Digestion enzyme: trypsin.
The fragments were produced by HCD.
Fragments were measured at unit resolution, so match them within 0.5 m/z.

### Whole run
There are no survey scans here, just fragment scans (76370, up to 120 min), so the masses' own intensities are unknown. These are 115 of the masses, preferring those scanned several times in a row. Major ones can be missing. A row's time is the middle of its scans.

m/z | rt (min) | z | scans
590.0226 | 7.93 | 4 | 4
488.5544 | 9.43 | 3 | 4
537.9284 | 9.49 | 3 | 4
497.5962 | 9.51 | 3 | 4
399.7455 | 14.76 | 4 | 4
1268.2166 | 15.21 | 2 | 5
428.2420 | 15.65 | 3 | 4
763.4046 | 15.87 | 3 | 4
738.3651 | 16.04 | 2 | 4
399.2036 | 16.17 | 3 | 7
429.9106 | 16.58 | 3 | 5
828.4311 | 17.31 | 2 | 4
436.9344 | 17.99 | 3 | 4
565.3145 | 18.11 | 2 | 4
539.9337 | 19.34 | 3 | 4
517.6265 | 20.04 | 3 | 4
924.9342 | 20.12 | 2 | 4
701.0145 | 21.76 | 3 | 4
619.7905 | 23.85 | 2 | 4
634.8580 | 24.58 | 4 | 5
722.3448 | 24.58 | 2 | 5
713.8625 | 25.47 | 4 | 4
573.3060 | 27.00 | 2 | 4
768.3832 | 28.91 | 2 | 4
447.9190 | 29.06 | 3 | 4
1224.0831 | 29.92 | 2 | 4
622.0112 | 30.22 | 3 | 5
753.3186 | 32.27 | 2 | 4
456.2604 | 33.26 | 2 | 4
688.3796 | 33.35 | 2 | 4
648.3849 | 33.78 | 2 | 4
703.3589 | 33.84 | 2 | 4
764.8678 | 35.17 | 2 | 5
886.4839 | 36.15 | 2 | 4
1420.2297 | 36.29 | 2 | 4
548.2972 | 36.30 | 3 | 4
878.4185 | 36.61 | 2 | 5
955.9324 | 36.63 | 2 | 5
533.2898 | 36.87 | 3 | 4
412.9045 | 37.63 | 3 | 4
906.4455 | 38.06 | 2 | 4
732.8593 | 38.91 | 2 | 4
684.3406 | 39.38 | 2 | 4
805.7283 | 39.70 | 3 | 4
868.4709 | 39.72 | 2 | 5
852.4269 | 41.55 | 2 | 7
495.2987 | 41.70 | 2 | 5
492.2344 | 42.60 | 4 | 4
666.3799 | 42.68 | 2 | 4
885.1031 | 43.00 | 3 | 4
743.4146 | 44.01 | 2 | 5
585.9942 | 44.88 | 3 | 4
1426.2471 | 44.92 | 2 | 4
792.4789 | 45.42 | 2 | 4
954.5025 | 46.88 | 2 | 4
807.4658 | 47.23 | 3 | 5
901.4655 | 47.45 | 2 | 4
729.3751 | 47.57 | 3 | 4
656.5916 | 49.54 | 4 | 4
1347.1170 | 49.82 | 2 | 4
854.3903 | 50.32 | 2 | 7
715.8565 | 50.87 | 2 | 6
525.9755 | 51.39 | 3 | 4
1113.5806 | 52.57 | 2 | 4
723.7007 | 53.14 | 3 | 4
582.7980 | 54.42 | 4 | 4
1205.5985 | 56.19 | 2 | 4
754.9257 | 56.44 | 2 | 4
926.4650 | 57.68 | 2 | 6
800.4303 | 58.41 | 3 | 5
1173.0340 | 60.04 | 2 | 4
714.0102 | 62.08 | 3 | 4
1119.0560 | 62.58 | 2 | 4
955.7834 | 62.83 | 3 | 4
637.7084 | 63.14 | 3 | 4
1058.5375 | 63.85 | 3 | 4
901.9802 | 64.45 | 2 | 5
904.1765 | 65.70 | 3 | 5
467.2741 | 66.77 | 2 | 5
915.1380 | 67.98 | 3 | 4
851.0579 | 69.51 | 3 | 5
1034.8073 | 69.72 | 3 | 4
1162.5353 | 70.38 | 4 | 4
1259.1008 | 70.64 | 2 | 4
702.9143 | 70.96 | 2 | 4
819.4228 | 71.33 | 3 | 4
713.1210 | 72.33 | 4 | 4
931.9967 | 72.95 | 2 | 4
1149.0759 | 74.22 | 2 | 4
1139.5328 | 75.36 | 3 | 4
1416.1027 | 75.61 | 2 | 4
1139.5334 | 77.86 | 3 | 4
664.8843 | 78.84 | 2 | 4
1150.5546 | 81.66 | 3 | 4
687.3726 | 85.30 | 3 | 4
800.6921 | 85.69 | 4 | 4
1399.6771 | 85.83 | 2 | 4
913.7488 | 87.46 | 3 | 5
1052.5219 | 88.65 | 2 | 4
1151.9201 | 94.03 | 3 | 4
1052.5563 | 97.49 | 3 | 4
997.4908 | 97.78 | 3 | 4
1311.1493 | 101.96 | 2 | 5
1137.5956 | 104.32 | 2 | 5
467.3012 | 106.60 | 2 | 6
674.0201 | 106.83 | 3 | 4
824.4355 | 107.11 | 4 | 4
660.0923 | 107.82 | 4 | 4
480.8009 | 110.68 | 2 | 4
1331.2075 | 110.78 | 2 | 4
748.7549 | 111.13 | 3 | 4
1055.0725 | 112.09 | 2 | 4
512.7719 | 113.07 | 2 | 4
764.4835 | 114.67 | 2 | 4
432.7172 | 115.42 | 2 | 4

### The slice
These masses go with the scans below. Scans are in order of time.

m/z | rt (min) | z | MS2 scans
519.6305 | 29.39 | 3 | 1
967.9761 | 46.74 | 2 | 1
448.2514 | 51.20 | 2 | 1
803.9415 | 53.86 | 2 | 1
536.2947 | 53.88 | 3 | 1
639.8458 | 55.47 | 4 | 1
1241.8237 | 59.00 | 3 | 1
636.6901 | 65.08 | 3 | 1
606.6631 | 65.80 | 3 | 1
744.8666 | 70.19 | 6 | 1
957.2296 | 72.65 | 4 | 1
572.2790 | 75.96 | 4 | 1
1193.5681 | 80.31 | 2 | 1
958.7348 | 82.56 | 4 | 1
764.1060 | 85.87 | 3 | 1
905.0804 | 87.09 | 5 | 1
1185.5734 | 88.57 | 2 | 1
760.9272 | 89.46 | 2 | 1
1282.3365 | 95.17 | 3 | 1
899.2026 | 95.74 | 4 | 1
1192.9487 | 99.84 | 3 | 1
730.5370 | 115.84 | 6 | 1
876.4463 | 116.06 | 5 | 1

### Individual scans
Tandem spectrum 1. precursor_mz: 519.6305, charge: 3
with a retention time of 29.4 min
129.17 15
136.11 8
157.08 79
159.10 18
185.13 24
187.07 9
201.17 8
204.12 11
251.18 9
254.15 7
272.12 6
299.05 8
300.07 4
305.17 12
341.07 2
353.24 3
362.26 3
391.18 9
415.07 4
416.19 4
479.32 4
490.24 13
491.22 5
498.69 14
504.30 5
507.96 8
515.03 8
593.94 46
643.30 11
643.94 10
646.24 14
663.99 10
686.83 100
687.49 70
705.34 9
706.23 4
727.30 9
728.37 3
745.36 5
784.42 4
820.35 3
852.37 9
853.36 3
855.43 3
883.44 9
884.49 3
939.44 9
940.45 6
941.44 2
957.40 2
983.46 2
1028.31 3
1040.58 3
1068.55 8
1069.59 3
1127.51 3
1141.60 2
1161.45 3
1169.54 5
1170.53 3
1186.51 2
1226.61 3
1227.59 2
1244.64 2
Ion assignments:
  129.17 y1-H2O
  157.08 a2
  185.13 b2
  187.07 y2-NH3
  204.12 y2
  254.15 b3-H2O
  272.12 b3
  305.17 y3
  353.24 b4-H2O
  490.24 y5
  491.22 y5 isotope
  507.96 y10^2
  593.94 y12^2
  643.30 y13^2
  646.24 y7
  686.83 y14^2
  745.36 y8
  1186.51 y12
Leading candidate: AISVGDRIVGVGQTGK
Chance of being right: 0.99
Other candidates: n/a

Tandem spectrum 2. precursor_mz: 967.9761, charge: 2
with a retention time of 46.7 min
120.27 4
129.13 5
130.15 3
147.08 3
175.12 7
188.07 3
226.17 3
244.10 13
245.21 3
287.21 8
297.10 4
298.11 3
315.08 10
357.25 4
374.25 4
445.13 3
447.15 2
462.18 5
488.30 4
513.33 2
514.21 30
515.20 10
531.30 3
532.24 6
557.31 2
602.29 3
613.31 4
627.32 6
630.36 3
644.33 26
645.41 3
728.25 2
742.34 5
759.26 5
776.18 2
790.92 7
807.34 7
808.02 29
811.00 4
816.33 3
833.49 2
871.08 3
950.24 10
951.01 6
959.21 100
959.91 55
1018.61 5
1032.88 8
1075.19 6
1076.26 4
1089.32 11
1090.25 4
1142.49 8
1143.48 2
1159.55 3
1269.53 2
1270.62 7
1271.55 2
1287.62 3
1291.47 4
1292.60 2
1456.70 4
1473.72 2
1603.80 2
Ion assignments:
  175.12 y1
  287.21 a2
  297.10 b2-H2O
  315.08 b2
  357.25 y3-NH3
  374.25 y3
  445.13 b3-NH3
  462.18 b3
  513.33 y4-NH3
  531.30 b4-H2O
  532.24 b4-NH3
  627.32 y5-NH3
  630.36 b5-H2O
  644.33 y5
  645.41 y5 isotope
  742.34 y6-NH3
  776.18 b6
  811.00 y14^2
  816.33 b7-NH3
  833.49 b7
  959.21 p-H2O^2
  959.91 p-NH3^2
  1142.49 y10-NH3
  1143.48 y10-NH3 isotope
  1269.53 y11-H2O
  1270.62 y11-NH3
  1271.55 y11-NH3 isotope
  1287.62 y11
  1291.47 b11
  1292.60 b11 isotope
  1456.70 y13-NH3
  1473.72 y13
  1603.80 y14-NH3
Leading candidate: QWFSVQGITEDNRQAR
Chance of being right: 0.99
Other candidates: n/a

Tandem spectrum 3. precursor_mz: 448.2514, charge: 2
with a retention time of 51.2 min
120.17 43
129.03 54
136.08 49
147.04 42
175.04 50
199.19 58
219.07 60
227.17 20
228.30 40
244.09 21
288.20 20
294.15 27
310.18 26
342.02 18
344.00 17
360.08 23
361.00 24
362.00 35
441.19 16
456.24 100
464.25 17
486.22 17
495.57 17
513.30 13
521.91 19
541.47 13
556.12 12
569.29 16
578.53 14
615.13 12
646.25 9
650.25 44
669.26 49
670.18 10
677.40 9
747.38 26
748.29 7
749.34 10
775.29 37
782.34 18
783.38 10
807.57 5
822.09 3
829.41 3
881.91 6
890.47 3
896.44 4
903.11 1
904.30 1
Ion assignments:
  129.03 y1-H2O
  136.08 immonium Y
  147.04 y1
  199.19 a2
  227.17 b2
  310.18 y2
  441.19 y3
  556.12 y4
  669.26 y5
  670.18 y5 isotope
  749.34 b6
  782.34 y6
  783.38 y6 isotope
Leading candidate: LLLDMYK
Chance of being right: 0.95
Other candidates: n/a

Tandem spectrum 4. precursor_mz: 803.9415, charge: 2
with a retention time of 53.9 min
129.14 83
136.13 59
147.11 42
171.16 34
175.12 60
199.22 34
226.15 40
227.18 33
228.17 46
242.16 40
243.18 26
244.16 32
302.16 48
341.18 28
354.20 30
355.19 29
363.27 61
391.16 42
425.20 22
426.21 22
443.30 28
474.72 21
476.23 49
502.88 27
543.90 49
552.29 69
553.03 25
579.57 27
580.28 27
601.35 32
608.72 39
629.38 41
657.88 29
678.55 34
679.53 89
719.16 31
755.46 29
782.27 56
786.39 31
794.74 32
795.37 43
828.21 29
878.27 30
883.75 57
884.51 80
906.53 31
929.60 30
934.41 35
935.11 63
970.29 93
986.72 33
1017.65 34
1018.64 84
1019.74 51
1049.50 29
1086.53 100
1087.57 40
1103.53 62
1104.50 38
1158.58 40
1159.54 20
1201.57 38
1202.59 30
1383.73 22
Ion assignments:
  136.13 immonium Y
  171.16 b2
  175.12 y1
  228.17 b3
  391.16 b4
  552.29 y9^2
  601.35 b6
  678.55 y5
  719.16 y12^2
  794.74 p-H2O^2
  878.27 y7
  929.60 b9
  1103.53 y9
  1104.50 y9 isotope
Leading candidate: GIGYLPQEASIFRR
Chance of being right: 0.99
Other candidates: n/a

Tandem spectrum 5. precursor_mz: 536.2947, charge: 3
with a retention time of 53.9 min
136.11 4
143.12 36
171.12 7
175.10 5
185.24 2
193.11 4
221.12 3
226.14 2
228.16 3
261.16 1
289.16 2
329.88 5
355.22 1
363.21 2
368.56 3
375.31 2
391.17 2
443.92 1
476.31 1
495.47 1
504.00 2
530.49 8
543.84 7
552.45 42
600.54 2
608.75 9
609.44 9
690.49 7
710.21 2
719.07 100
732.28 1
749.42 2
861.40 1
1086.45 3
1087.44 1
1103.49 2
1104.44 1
Same neutral mass as scan 4, at another charge and at about the same time. Shared peaks include that scan's b2, b3, b4, y1, y9, y9^2 and y12^2.
Ion assignments:
  136.11 immonium Y
  143.12 a2
  171.12 b2
  175.10 y1
  228.16 b3
  363.21 a4
  368.56 y9^3
  391.17 b4
  530.49 p-H2O^3
  552.45 y9^2
  608.75 y10^2
  690.49 y11^2
  719.07 y12^2
  749.42 y6
  1086.45 y9-NH3
  1087.44 y9-NH3 isotope
  1103.49 y9
  1104.44 y9 isotope
Leading candidate: GIGYLPQEASIFRR
Chance of being right: 0.90
Other candidates: n/a

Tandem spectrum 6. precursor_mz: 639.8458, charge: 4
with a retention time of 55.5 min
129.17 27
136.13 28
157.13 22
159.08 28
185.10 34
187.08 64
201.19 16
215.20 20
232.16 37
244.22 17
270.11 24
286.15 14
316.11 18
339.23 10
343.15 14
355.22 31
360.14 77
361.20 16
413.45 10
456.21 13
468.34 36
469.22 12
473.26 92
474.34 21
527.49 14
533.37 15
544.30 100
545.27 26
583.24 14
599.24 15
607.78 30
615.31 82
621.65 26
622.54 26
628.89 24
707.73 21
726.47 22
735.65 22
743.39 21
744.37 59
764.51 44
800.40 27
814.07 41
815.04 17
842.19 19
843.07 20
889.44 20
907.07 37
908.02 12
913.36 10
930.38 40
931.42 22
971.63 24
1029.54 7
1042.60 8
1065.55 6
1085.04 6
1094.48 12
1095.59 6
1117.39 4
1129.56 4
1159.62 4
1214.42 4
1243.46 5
Ion assignments: no assignments
Leading candidate: unassigned

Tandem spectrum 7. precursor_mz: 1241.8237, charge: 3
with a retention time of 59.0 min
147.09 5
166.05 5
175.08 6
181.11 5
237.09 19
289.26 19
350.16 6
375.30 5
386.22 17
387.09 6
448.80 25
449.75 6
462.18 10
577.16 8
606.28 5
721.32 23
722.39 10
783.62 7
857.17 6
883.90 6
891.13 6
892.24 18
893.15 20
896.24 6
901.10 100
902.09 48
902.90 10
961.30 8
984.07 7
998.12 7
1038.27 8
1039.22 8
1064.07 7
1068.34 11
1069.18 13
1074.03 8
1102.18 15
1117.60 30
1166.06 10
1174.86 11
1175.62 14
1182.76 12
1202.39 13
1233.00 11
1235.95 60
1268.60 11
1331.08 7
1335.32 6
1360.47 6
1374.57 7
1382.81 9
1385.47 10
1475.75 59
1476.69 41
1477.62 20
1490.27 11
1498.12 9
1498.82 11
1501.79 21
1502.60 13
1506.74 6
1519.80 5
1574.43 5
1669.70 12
Ion assignments:
  175.08 y1
  289.26 y4^2 or y2-NH3
  386.22 b4
  387.09 b4 isotope
  448.80 y7^2
  462.18 y3
  577.16 y4
  606.28 b6
  721.32 b7
  722.39 b7 isotope
  883.90 b18^2
  896.24 y7
  1038.27 b11-NH3
  1117.60 y19^2
  1166.06 y20-H2O^2
  1174.86 y20^2
  1182.76 y10
  1235.95 p-H2O^3
  1374.57 b14
  1385.47 y12-NH3
  1501.79 y27^2
Leading candidate: RGGDGYDGGYGGFDDYGGYNNYGYGNDGFDDRMR selected as M+1
Chance of being right: 0.70
Other candidates: RGGDGYDGGYGGFDDYGGYNN(+0.98)YGYGNDGFDDRMR [0.05]; another sequence or form [0.25]

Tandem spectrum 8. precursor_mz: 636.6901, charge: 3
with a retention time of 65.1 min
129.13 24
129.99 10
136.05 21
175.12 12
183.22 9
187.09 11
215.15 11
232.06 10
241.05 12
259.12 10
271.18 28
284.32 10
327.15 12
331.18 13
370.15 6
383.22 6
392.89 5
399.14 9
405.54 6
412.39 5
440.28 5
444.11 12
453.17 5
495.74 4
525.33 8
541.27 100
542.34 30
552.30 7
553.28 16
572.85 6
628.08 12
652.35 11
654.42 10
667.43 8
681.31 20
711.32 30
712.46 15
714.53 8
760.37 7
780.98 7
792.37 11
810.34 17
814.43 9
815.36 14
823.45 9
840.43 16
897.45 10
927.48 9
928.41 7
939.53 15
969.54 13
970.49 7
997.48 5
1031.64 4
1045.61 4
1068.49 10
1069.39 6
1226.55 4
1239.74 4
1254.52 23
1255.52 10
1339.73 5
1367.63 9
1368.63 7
Ion assignments:
  175.12 y1
  232.06 y2
  271.18 y5^2
  327.15 b3
  331.18 y3
  440.28 b4
  444.11 y4
  525.33 a5
  541.27 y5
  542.34 y5 isotope
  553.28 b5
  628.08 b11^2
  654.42 y6
  681.31 b6
  711.32 y7
  712.46 y7 isotope
  792.37 b7-H2O
  810.34 b7
  840.43 y8
  939.53 b8
  969.54 y9
  970.49 y9 isotope
  1068.49 b9
  1069.39 b9 isotope
  1254.52 b11
  1255.52 b11 isotope
  1367.63 b12
  1368.63 b12 isotope
Leading candidate: GIRLLQEEEEGLPLVGR
Chance of being right: 0.99
Other candidates: n/a

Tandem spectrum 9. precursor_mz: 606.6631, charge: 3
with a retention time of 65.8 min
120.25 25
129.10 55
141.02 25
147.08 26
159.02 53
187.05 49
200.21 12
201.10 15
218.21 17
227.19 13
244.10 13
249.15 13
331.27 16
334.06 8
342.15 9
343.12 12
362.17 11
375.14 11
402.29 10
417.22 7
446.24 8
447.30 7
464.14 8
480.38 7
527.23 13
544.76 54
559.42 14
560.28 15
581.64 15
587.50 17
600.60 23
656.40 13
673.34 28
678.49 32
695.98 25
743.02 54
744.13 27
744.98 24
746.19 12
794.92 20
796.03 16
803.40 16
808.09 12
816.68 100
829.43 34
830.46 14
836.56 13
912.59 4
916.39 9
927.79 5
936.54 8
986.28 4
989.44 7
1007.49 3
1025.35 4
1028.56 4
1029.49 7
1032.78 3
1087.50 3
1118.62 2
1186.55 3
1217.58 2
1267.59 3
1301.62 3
Ion assignments:
  129.10 y1-H2O
  147.08 y1
  159.02 a2
  187.05 b2
  200.21 y2-H2O
  201.10 y2-NH3
  218.21 y2
  331.27 y3
  334.06 b3
  375.14 b6^2
  446.24 y4
  544.76 y14^3
  560.28 y5
  600.60 p-H2O^3
  656.40 y6-NH3
  673.34 y6
  678.49 y12^2
  743.02 y13^2
  816.68 y14^2
  829.43 y8
  830.46 y8 isotope
  836.56 b15^2
  989.44 b8
  1028.56 b9-H2O
  1029.49 b9-NH3
Leading candidate: GEFEERLKGVLNDLAK
Chance of being right: 0.99
Other candidates: n/a

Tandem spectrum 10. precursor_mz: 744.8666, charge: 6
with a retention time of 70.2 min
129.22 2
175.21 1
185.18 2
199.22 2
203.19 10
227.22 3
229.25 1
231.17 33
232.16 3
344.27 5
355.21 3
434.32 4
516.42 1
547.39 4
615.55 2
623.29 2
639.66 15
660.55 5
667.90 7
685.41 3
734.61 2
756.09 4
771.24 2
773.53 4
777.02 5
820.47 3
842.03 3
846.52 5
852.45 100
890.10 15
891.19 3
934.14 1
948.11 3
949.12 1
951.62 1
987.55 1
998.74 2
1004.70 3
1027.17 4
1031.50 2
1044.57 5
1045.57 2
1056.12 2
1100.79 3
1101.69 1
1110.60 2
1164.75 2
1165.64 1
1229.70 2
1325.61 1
Ion assignments: no assignments
Leading candidate: not identified

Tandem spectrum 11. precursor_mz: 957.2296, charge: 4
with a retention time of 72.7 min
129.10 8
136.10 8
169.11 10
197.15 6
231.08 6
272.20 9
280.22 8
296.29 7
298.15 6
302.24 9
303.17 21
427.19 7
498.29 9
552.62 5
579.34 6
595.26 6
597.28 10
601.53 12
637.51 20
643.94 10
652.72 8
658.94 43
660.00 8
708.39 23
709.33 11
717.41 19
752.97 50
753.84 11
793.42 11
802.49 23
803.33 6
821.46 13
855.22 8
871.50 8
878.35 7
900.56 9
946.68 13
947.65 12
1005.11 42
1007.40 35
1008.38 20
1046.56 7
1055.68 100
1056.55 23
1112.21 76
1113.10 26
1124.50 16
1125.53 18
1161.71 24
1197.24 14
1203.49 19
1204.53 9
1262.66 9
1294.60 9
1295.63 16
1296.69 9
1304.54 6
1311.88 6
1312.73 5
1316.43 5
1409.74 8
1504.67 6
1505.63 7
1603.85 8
Ion assignments: no assignments
Leading candidate: no confident match

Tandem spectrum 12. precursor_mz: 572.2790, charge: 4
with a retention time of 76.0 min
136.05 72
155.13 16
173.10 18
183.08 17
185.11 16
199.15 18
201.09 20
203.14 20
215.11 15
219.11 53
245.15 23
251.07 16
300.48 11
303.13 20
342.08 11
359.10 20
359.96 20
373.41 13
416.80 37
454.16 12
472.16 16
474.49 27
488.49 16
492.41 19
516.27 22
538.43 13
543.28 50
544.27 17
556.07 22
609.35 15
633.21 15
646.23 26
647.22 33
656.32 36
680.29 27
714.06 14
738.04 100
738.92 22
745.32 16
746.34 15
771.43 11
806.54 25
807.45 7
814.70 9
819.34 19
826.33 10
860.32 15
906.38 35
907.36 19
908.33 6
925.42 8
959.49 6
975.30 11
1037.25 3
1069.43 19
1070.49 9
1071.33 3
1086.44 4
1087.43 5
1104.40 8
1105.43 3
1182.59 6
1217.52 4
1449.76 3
Ion assignments: no assignments
Leading candidate: no peptide assigned

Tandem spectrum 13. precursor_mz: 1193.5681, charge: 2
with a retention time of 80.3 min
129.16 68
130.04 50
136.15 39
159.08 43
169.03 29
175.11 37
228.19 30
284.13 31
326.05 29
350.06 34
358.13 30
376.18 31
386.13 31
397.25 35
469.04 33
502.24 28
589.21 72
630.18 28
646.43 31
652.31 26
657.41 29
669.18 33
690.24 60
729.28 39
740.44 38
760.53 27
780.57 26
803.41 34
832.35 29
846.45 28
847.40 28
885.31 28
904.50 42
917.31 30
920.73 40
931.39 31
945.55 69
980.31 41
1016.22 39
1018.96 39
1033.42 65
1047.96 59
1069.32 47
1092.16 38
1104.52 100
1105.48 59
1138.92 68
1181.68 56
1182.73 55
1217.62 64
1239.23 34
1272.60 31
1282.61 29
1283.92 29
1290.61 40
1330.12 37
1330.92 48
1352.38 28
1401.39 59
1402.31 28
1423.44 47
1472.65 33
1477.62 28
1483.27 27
Ion assignments:
  175.11 y1
  350.06 b3
  502.24 y4
  589.21 y5
  690.24 y6
  803.41 y7
  904.50 y8
  945.55 y18^2
  1018.96 y19^2
  1033.42 y9
  1104.52 y10
  1105.48 y10 isotope
  1217.62 y11
  1282.61 b12
  1330.92 y12
  1477.62 y13
Leading candidate: YEGFGPNGSM(+15.99)IIAETLTSNVNR
Chance of being right: 0.99
Other candidates: n/a

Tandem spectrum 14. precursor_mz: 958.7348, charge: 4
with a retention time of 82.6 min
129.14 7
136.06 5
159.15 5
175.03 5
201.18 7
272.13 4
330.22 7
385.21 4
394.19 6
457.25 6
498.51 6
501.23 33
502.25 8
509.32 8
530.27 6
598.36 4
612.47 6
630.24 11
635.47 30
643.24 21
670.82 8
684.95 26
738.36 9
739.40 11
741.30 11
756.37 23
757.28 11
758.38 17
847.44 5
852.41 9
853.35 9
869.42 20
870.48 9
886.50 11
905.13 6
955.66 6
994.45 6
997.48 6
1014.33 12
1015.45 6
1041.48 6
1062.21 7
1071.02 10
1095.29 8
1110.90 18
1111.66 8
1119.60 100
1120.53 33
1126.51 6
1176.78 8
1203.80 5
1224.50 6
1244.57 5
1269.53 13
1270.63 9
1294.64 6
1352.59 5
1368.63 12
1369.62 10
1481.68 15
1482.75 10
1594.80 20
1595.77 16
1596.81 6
Ion assignments:
  175.03 y1
  201.18 b2
  330.22 b3
  501.23 y5
  502.25 y5 isotope
  630.24 y6
  635.47 b11^2
  643.24 b6
  684.95 b12^2
  741.30 y7-NH3 or b13^2
  758.38 y7
  869.42 y8-NH3
  870.48 y8-NH3 isotope
  886.50 y8
  994.45 b18^2
  997.48 y9-NH3
  1014.33 y9
  1015.45 y9 isotope
  1041.48 b9
  1071.02 y19^2
  1119.60 y20^2
  1244.57 y11
  1269.53 b11
  1270.63 b11 isotope
  1294.64 b23^2
  1368.63 b12
  1369.62 b12 isotope
  1481.68 b13
  1482.75 b13 isotope
  1594.80 b14
  1595.77 b14 isotope
Leading candidate: AEELAEERILDVLIPPAKNN(+0.98)WGQTEQQQEPSAAR
Chance of being right: 0.40
Other candidates: AEELAEERILDVLIPPAKN(+0.98)NWGQTEQQQEPSAAR [0.35]; AEELAEERILDVLIPPAKNNWGQ(+0.98)TEQQQEPSAAR [0.15]
Positional isomers that this scan does not fully resolve.

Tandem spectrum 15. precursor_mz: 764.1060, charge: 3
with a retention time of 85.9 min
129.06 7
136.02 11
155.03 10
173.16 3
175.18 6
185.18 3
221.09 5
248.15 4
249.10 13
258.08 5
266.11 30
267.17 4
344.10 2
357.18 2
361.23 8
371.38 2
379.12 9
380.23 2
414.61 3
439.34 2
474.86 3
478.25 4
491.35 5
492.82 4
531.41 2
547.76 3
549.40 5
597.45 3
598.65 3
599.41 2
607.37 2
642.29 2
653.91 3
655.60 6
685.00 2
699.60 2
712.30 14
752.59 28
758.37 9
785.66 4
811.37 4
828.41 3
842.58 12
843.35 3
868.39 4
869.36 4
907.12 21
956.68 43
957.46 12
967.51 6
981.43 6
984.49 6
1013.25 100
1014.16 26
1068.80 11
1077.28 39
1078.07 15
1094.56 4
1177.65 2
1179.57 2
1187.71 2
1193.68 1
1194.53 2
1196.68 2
Ion assignments:
  175.18 y1
  248.15 b2-H2O
  249.10 b2-NH3 or y4-H2O^2
  258.08 y4^2
  266.11 b2
  379.12 b3
  380.23 b3 isotope
  478.25 b4
  491.35 b8^2
  492.82 y9^2
  547.76 b9^2
  549.40 y10^2
  597.45 b10^2
  653.91 b11^2
  655.60 y12^2
  712.30 y13^2
  758.37 p-H2O^3
  785.66 y14^2
  811.37 y7-NH3
  828.41 y7
  842.58 y15^2
  868.39 b7
  907.12 y16^2
  956.68 y17^2
  967.51 y9-NH3
  981.43 b8
  984.49 y9
  1013.25 y18^2
  1068.80 y19-NH3^2
  1077.28 y19^2
  1094.56 b9
  1193.68 b10
  1196.68 y11
Leading candidate: HQIVENFLLVLGVSPEIARR
Chance of being right: 0.99
Other candidates: n/a

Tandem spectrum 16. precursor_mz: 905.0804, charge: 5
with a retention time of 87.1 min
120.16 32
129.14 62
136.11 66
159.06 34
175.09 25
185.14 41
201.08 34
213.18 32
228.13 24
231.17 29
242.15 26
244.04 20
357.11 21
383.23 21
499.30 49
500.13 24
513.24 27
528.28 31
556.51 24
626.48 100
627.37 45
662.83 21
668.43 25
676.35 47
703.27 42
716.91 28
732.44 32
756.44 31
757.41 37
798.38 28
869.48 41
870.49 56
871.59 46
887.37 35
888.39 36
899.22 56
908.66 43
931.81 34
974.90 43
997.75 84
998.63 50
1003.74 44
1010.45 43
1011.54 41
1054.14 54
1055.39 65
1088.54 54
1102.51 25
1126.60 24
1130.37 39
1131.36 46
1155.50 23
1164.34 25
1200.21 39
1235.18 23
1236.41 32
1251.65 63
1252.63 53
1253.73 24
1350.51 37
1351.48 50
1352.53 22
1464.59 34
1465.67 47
Ion assignments:
  120.16 immonium F
  136.11 immonium Y
  175.09 y1
  383.23 b3
  499.30 y4
  626.48 y11^2
  668.43 b6
  756.44 y6
  798.38 y21^3
  869.48 y7 or b8
  870.49 b22^3
  1003.74 b26^3
  1055.39 y9
  1251.65 y11
  1252.63 y11 isotope
Leading candidate: LLRGLDSNKDQSYFLYTLSHEQIAQSLFPVGELEKPQVR selected as M+2
Chance of being right: 0.90
Other candidates: LLRGLDSN(+0.98)KDQSYFLYTLSHEQIAQSLFPVGELEKPQVR selected as M+1 [0.05]
The 1 Da shift has two readings: isotope or deamidation.

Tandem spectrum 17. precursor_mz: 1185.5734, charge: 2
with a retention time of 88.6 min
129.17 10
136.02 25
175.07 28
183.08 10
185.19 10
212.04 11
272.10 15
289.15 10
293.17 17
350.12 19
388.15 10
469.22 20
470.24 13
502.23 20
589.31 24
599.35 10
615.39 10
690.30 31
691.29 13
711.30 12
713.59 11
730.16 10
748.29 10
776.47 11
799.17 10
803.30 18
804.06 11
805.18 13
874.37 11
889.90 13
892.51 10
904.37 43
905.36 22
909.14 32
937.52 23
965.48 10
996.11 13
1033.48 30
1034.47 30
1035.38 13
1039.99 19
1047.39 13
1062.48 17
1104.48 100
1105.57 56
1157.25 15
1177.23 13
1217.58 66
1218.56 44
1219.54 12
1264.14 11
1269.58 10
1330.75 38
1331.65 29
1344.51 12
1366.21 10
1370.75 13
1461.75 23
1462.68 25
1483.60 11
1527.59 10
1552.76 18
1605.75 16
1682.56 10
Against scan 13, the neutral mass is about 15.99 Da lighter. The peaks in common include that scan's y5, y6, y7, y8, y9, y10, y11 and y12. Shifted by that mass, divided by the ion's charge: scan 13's y13 to 1461.75, y18^2 to 937.52.
Ion assignments:
  175.07 y1
  272.10 y2-NH3
  289.15 y2
  293.17 b2
  350.12 b3
  388.15 y3
  469.22 a4
  502.23 y4
  589.31 y5
  690.30 y6
  691.29 y6 isotope
  748.29 b7-NH3
  803.30 y7
  805.18 b8-NH3
  904.37 y8
  905.36 y8 isotope
  909.14 y17^2
  937.52 y18^2
  1033.48 y9
  1039.99 y20^2
  1104.48 y10
  1105.57 y10 isotope
  1217.58 y11
  1218.56 y11 isotope
  1330.75 y12
  1331.65 y12 isotope
  1461.75 y13
  1462.68 y13 isotope
  1605.75 y15
Leading candidate: YEGFGPNGSMIIAETLTSNVNR
Chance of being right: 0.99
Other candidates: n/a

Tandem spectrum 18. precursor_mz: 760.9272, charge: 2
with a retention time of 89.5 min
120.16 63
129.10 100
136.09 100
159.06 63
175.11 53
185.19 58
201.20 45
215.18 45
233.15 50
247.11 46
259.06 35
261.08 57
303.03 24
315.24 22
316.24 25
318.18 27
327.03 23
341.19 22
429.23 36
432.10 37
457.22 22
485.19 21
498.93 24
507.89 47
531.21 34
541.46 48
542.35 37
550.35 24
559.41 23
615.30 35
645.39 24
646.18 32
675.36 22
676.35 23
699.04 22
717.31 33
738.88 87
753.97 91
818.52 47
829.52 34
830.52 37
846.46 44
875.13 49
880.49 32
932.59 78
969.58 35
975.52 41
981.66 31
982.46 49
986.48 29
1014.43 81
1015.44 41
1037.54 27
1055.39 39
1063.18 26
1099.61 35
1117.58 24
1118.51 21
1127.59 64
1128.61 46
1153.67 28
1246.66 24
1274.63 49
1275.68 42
Ion assignments:
  120.16 immonium F
  185.19 b2
  247.11 y2
  646.18 b6
  675.36 y6
  846.46 b8
  932.59 y9
  986.48 a10
  1014.43 b10
  1015.44 b10 isotope
  1127.59 b11
  1128.61 b11 isotope
  1246.66 a12
  1274.63 b12
  1275.68 b12 isotope
Leading candidate: LATRFGISPALFID
Chance of being right: 0.90
Other candidates: n/a

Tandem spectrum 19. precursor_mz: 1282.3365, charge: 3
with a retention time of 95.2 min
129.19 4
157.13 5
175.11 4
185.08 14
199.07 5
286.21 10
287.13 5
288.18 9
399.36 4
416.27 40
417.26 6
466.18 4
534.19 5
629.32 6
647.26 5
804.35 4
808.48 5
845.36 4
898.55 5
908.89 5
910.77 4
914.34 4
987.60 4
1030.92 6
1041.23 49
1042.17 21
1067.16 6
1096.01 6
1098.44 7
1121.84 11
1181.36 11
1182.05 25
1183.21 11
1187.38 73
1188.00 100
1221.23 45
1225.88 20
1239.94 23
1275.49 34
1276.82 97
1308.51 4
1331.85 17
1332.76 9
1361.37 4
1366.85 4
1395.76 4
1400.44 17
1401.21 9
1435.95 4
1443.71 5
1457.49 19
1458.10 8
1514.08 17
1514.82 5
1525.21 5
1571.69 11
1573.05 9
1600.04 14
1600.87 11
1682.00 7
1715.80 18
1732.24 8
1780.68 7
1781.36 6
Ion assignments:
  129.19 y1-H2O
  157.13 a2
  185.08 b2
  286.21 b3
  399.36 y3-NH3
  416.27 y3
  417.26 y3 isotope
  466.18 b5-H2O
  629.32 b6-H2O
  647.26 b6
  908.89 y16^2
  914.34 b9-H2O
  1030.92 y19^2
  1067.16 y30^3
  1096.01 y20^2
  1182.05 y22^2
  1187.38 y33^3
  1221.23 y34^3
  1225.88 y23^2
  1275.49 y24^2
  1331.85 y25^2
  1395.76 b13
  1400.44 y26^2
  1457.49 y27^2
  1514.08 y28^2
  1571.69 y29^2
  1600.04 y30^2
  1715.80 y15 or b33^2
  1732.24 y32^2
  1780.68 y33^2
Leading candidate: LATPTYGDLNHLVSATMSGVTTSLRFPGQLNADLRK
Chance of being right: 0.90
Other candidates: n/a

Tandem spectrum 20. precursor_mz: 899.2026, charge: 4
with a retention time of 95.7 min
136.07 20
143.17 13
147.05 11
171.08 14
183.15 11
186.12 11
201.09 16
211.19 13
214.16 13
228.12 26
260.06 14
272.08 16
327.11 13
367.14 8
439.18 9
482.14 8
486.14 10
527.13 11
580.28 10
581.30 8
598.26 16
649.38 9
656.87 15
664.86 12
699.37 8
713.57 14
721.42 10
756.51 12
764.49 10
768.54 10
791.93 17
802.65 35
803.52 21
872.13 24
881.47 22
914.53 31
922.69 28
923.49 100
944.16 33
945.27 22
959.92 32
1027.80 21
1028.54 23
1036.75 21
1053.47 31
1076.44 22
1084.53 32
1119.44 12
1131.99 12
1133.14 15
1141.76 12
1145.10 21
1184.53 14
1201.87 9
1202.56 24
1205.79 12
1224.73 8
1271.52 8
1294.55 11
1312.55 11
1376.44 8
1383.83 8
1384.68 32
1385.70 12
Ion assignments:
  147.05 y1
  183.15 b2-H2O
  201.09 b2
  367.14 b4-H2O
  656.87 b12^2
  713.57 b13^2
  721.42 y6
  914.53 y16^2
  1028.54 y18^2
  1036.75 b28^3
  1053.47 b10
  1141.76 y20^2
  1184.53 b11
  1205.79 y21^2
  1271.52 y22^2
  1294.55 b12-H2O
  1312.55 b12
Leading candidate: SLIAGHMTEIMQLLN(+0.98)LDLADDSLM(+15.99)ETPHRIAK
Chance of being right: 0.65
Other candidates: another sequence or form [0.35]

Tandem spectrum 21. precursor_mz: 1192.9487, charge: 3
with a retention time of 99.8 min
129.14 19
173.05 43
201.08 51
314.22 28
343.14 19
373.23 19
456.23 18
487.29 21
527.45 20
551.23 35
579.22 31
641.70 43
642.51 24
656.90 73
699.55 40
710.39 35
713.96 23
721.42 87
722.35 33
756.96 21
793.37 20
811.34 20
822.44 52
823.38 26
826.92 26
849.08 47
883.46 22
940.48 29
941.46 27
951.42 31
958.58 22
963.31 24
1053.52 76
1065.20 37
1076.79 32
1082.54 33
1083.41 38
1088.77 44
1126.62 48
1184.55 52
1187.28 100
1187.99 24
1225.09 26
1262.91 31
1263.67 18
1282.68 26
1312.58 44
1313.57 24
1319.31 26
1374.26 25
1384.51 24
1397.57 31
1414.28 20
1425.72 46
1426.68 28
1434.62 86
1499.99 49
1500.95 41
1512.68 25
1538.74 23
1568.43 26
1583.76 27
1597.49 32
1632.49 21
Ion assignments:
  129.14 y1-H2O
  173.05 a2
  201.08 b2
  314.22 b3
  487.29 y4
  527.45 b10^2
  579.22 b6
  656.90 b12^2
  699.55 y12^2
  710.39 b7
  721.42 y6
  722.35 y6 isotope
  756.96 y13^2
  793.37 b8-H2O
  811.34 b8
  822.44 y7
  823.38 y7 isotope
  826.92 b15^2
  849.08 y15^2
  883.46 b16^2
  940.48 b9
  951.42 y8
  963.31 y17^2
  1053.52 b10
  1065.20 y28^3
  1076.79 y19^2
  1082.54 y9
  1088.77 y29^3
  1184.55 b11
  1187.28 p-H2O^3
  1262.91 y22^2
  1282.68 y11
  1312.58 b12
  1319.31 y23^2
  1397.57 y12
  1425.72 b13
  1426.68 b13 isotope
  1434.62 y25^2
  1499.99 y26^2
  1512.68 y13
  1538.74 b14
  1568.43 y27^2
  1583.76 y14
  1632.49 y29^2
Leading candidate: SLIAGHMTEIMQLLNLDLADDSLMETPHRIAK
Chance of being right: 0.99
Other candidates: n/a

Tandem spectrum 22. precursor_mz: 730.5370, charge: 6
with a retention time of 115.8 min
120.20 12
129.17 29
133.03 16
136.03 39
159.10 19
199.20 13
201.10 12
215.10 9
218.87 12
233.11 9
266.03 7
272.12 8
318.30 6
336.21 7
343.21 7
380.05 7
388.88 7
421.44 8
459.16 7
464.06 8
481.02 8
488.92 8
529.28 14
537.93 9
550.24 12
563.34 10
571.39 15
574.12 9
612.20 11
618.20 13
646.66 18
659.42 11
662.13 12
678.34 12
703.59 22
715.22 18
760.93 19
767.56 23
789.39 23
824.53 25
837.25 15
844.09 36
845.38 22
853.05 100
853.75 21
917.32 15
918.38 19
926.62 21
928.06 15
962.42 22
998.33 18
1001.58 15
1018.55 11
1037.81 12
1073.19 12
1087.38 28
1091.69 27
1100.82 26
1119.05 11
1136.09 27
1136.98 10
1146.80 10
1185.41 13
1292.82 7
Ion assignments:
  120.20 immonium F
  136.03 immonium Y
  199.20 b2
  272.12 y2
  318.30 b3-H2O
  336.21 b3
  459.16 y7^2
  529.28 y4
  715.22 b6
  767.56 y13^2
  789.39 y6
  824.53 y14^2
  844.09 b7
  853.05 y15^2 or y23^3
  917.32 y7
  926.62 y16^2
  1136.09 b19^2
  1292.82 y10
Leading candidate: VVHSYEELEENYTRAYSEALAAFGNGALFVEKFIEKPR selected as M+1
Chance of being right: 0.80
Other candidates: VVHSYEELEENYTRAYSEALAAFGN(+0.98)GALFVEKFIEKPR [0.15]
The 1 Da shift has two readings: isotope or deamidation.

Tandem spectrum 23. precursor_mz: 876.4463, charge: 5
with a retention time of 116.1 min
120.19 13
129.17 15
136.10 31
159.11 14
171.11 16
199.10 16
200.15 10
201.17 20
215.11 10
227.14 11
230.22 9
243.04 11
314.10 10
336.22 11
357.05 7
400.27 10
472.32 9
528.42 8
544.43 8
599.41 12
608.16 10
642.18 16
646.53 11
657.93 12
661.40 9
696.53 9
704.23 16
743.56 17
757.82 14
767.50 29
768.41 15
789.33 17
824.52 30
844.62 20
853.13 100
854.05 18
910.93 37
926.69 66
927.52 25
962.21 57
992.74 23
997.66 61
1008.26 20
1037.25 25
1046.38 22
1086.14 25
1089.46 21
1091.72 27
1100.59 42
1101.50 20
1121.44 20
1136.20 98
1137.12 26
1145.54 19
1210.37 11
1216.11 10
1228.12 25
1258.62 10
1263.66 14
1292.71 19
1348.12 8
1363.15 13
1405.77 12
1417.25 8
Ion assignments:
  136.10 immonium Y
  171.11 a2
  199.10 b2
  336.22 b3
  400.27 y3
  608.16 b10^2
  642.18 y5
  757.82 b19^3
  767.50 y13^2
  789.33 y6
  824.52 y14^2
  853.13 y23^3 or y15^2
  910.93 b15^2 or b24^3
  926.69 y16^2
  997.66 y18^2
  1046.38 y8
  1089.46 y20^2
  1100.59 b18^2
  1136.20 b19^2
  1145.54 y9
  1228.12 b21^2
  1263.66 b22^2
  1292.71 y10
  1348.12 y35^3
  1405.77 y11
Leading candidate: VVHSYEELEENYTRAYSEALAAFGNGALFVEKFIEKPR selected as M+1
Chance of being right: 0.98
Other candidates: n/a

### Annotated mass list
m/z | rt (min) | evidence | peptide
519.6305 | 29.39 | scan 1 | AISVGDRIVGVGQTGK
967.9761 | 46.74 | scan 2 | QWFSVQGITEDNRQAR
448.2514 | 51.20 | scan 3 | LLLDMYK
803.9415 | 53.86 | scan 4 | GIGYLPQEASIFRR
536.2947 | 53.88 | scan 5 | GIGYLPQEASIFRR
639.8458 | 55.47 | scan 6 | unknown
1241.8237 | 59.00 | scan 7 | RGGDGYDGGYGGFDDYGGYNNYGYGNDGFDDRMR selected as M+1 (uncertain)
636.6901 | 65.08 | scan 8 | GIRLLQEEEEGLPLVGR
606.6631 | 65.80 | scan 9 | GEFEERLKGVLNDLAK
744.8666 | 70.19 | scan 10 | unknown
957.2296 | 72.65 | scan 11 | unknown
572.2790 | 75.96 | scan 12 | unknown
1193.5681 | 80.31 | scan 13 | YEGFGPNGSM(+15.99)IIAETLTSNVNR
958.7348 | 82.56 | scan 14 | AEELAEERILDVLIPPAKNN(+0.98)WGQTEQQQEPSAAR (site uncertain)
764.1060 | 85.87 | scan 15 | HQIVENFLLVLGVSPEIARR
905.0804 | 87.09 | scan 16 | LLRGLDSNKDQSYFLYTLSHEQIAQSLFPVGELEKPQVR selected as M+2
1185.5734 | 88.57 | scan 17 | YEGFGPNGSMIIAETLTSNVNR
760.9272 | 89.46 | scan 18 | LATRFGISPALFID
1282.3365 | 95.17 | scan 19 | LATPTYGDLNHLVSATMSGVTTSLRFPGQLNADLRK
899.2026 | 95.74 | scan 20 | SLIAGHMTEIMQLLN(+0.98)LDLADDSLM(+15.99)ETPHRIAK (uncertain)
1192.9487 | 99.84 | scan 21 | SLIAGHMTEIMQLLNLDLADDSLMETPHRIAK
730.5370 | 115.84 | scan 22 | VVHSYEELEENYTRAYSEALAAFGNGALFVEKFIEKPR selected as M+1 (uncertain)
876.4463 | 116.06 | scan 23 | VVHSYEELEENYTRAYSEALAAFGNGALFVEKFIEKPR selected as M+1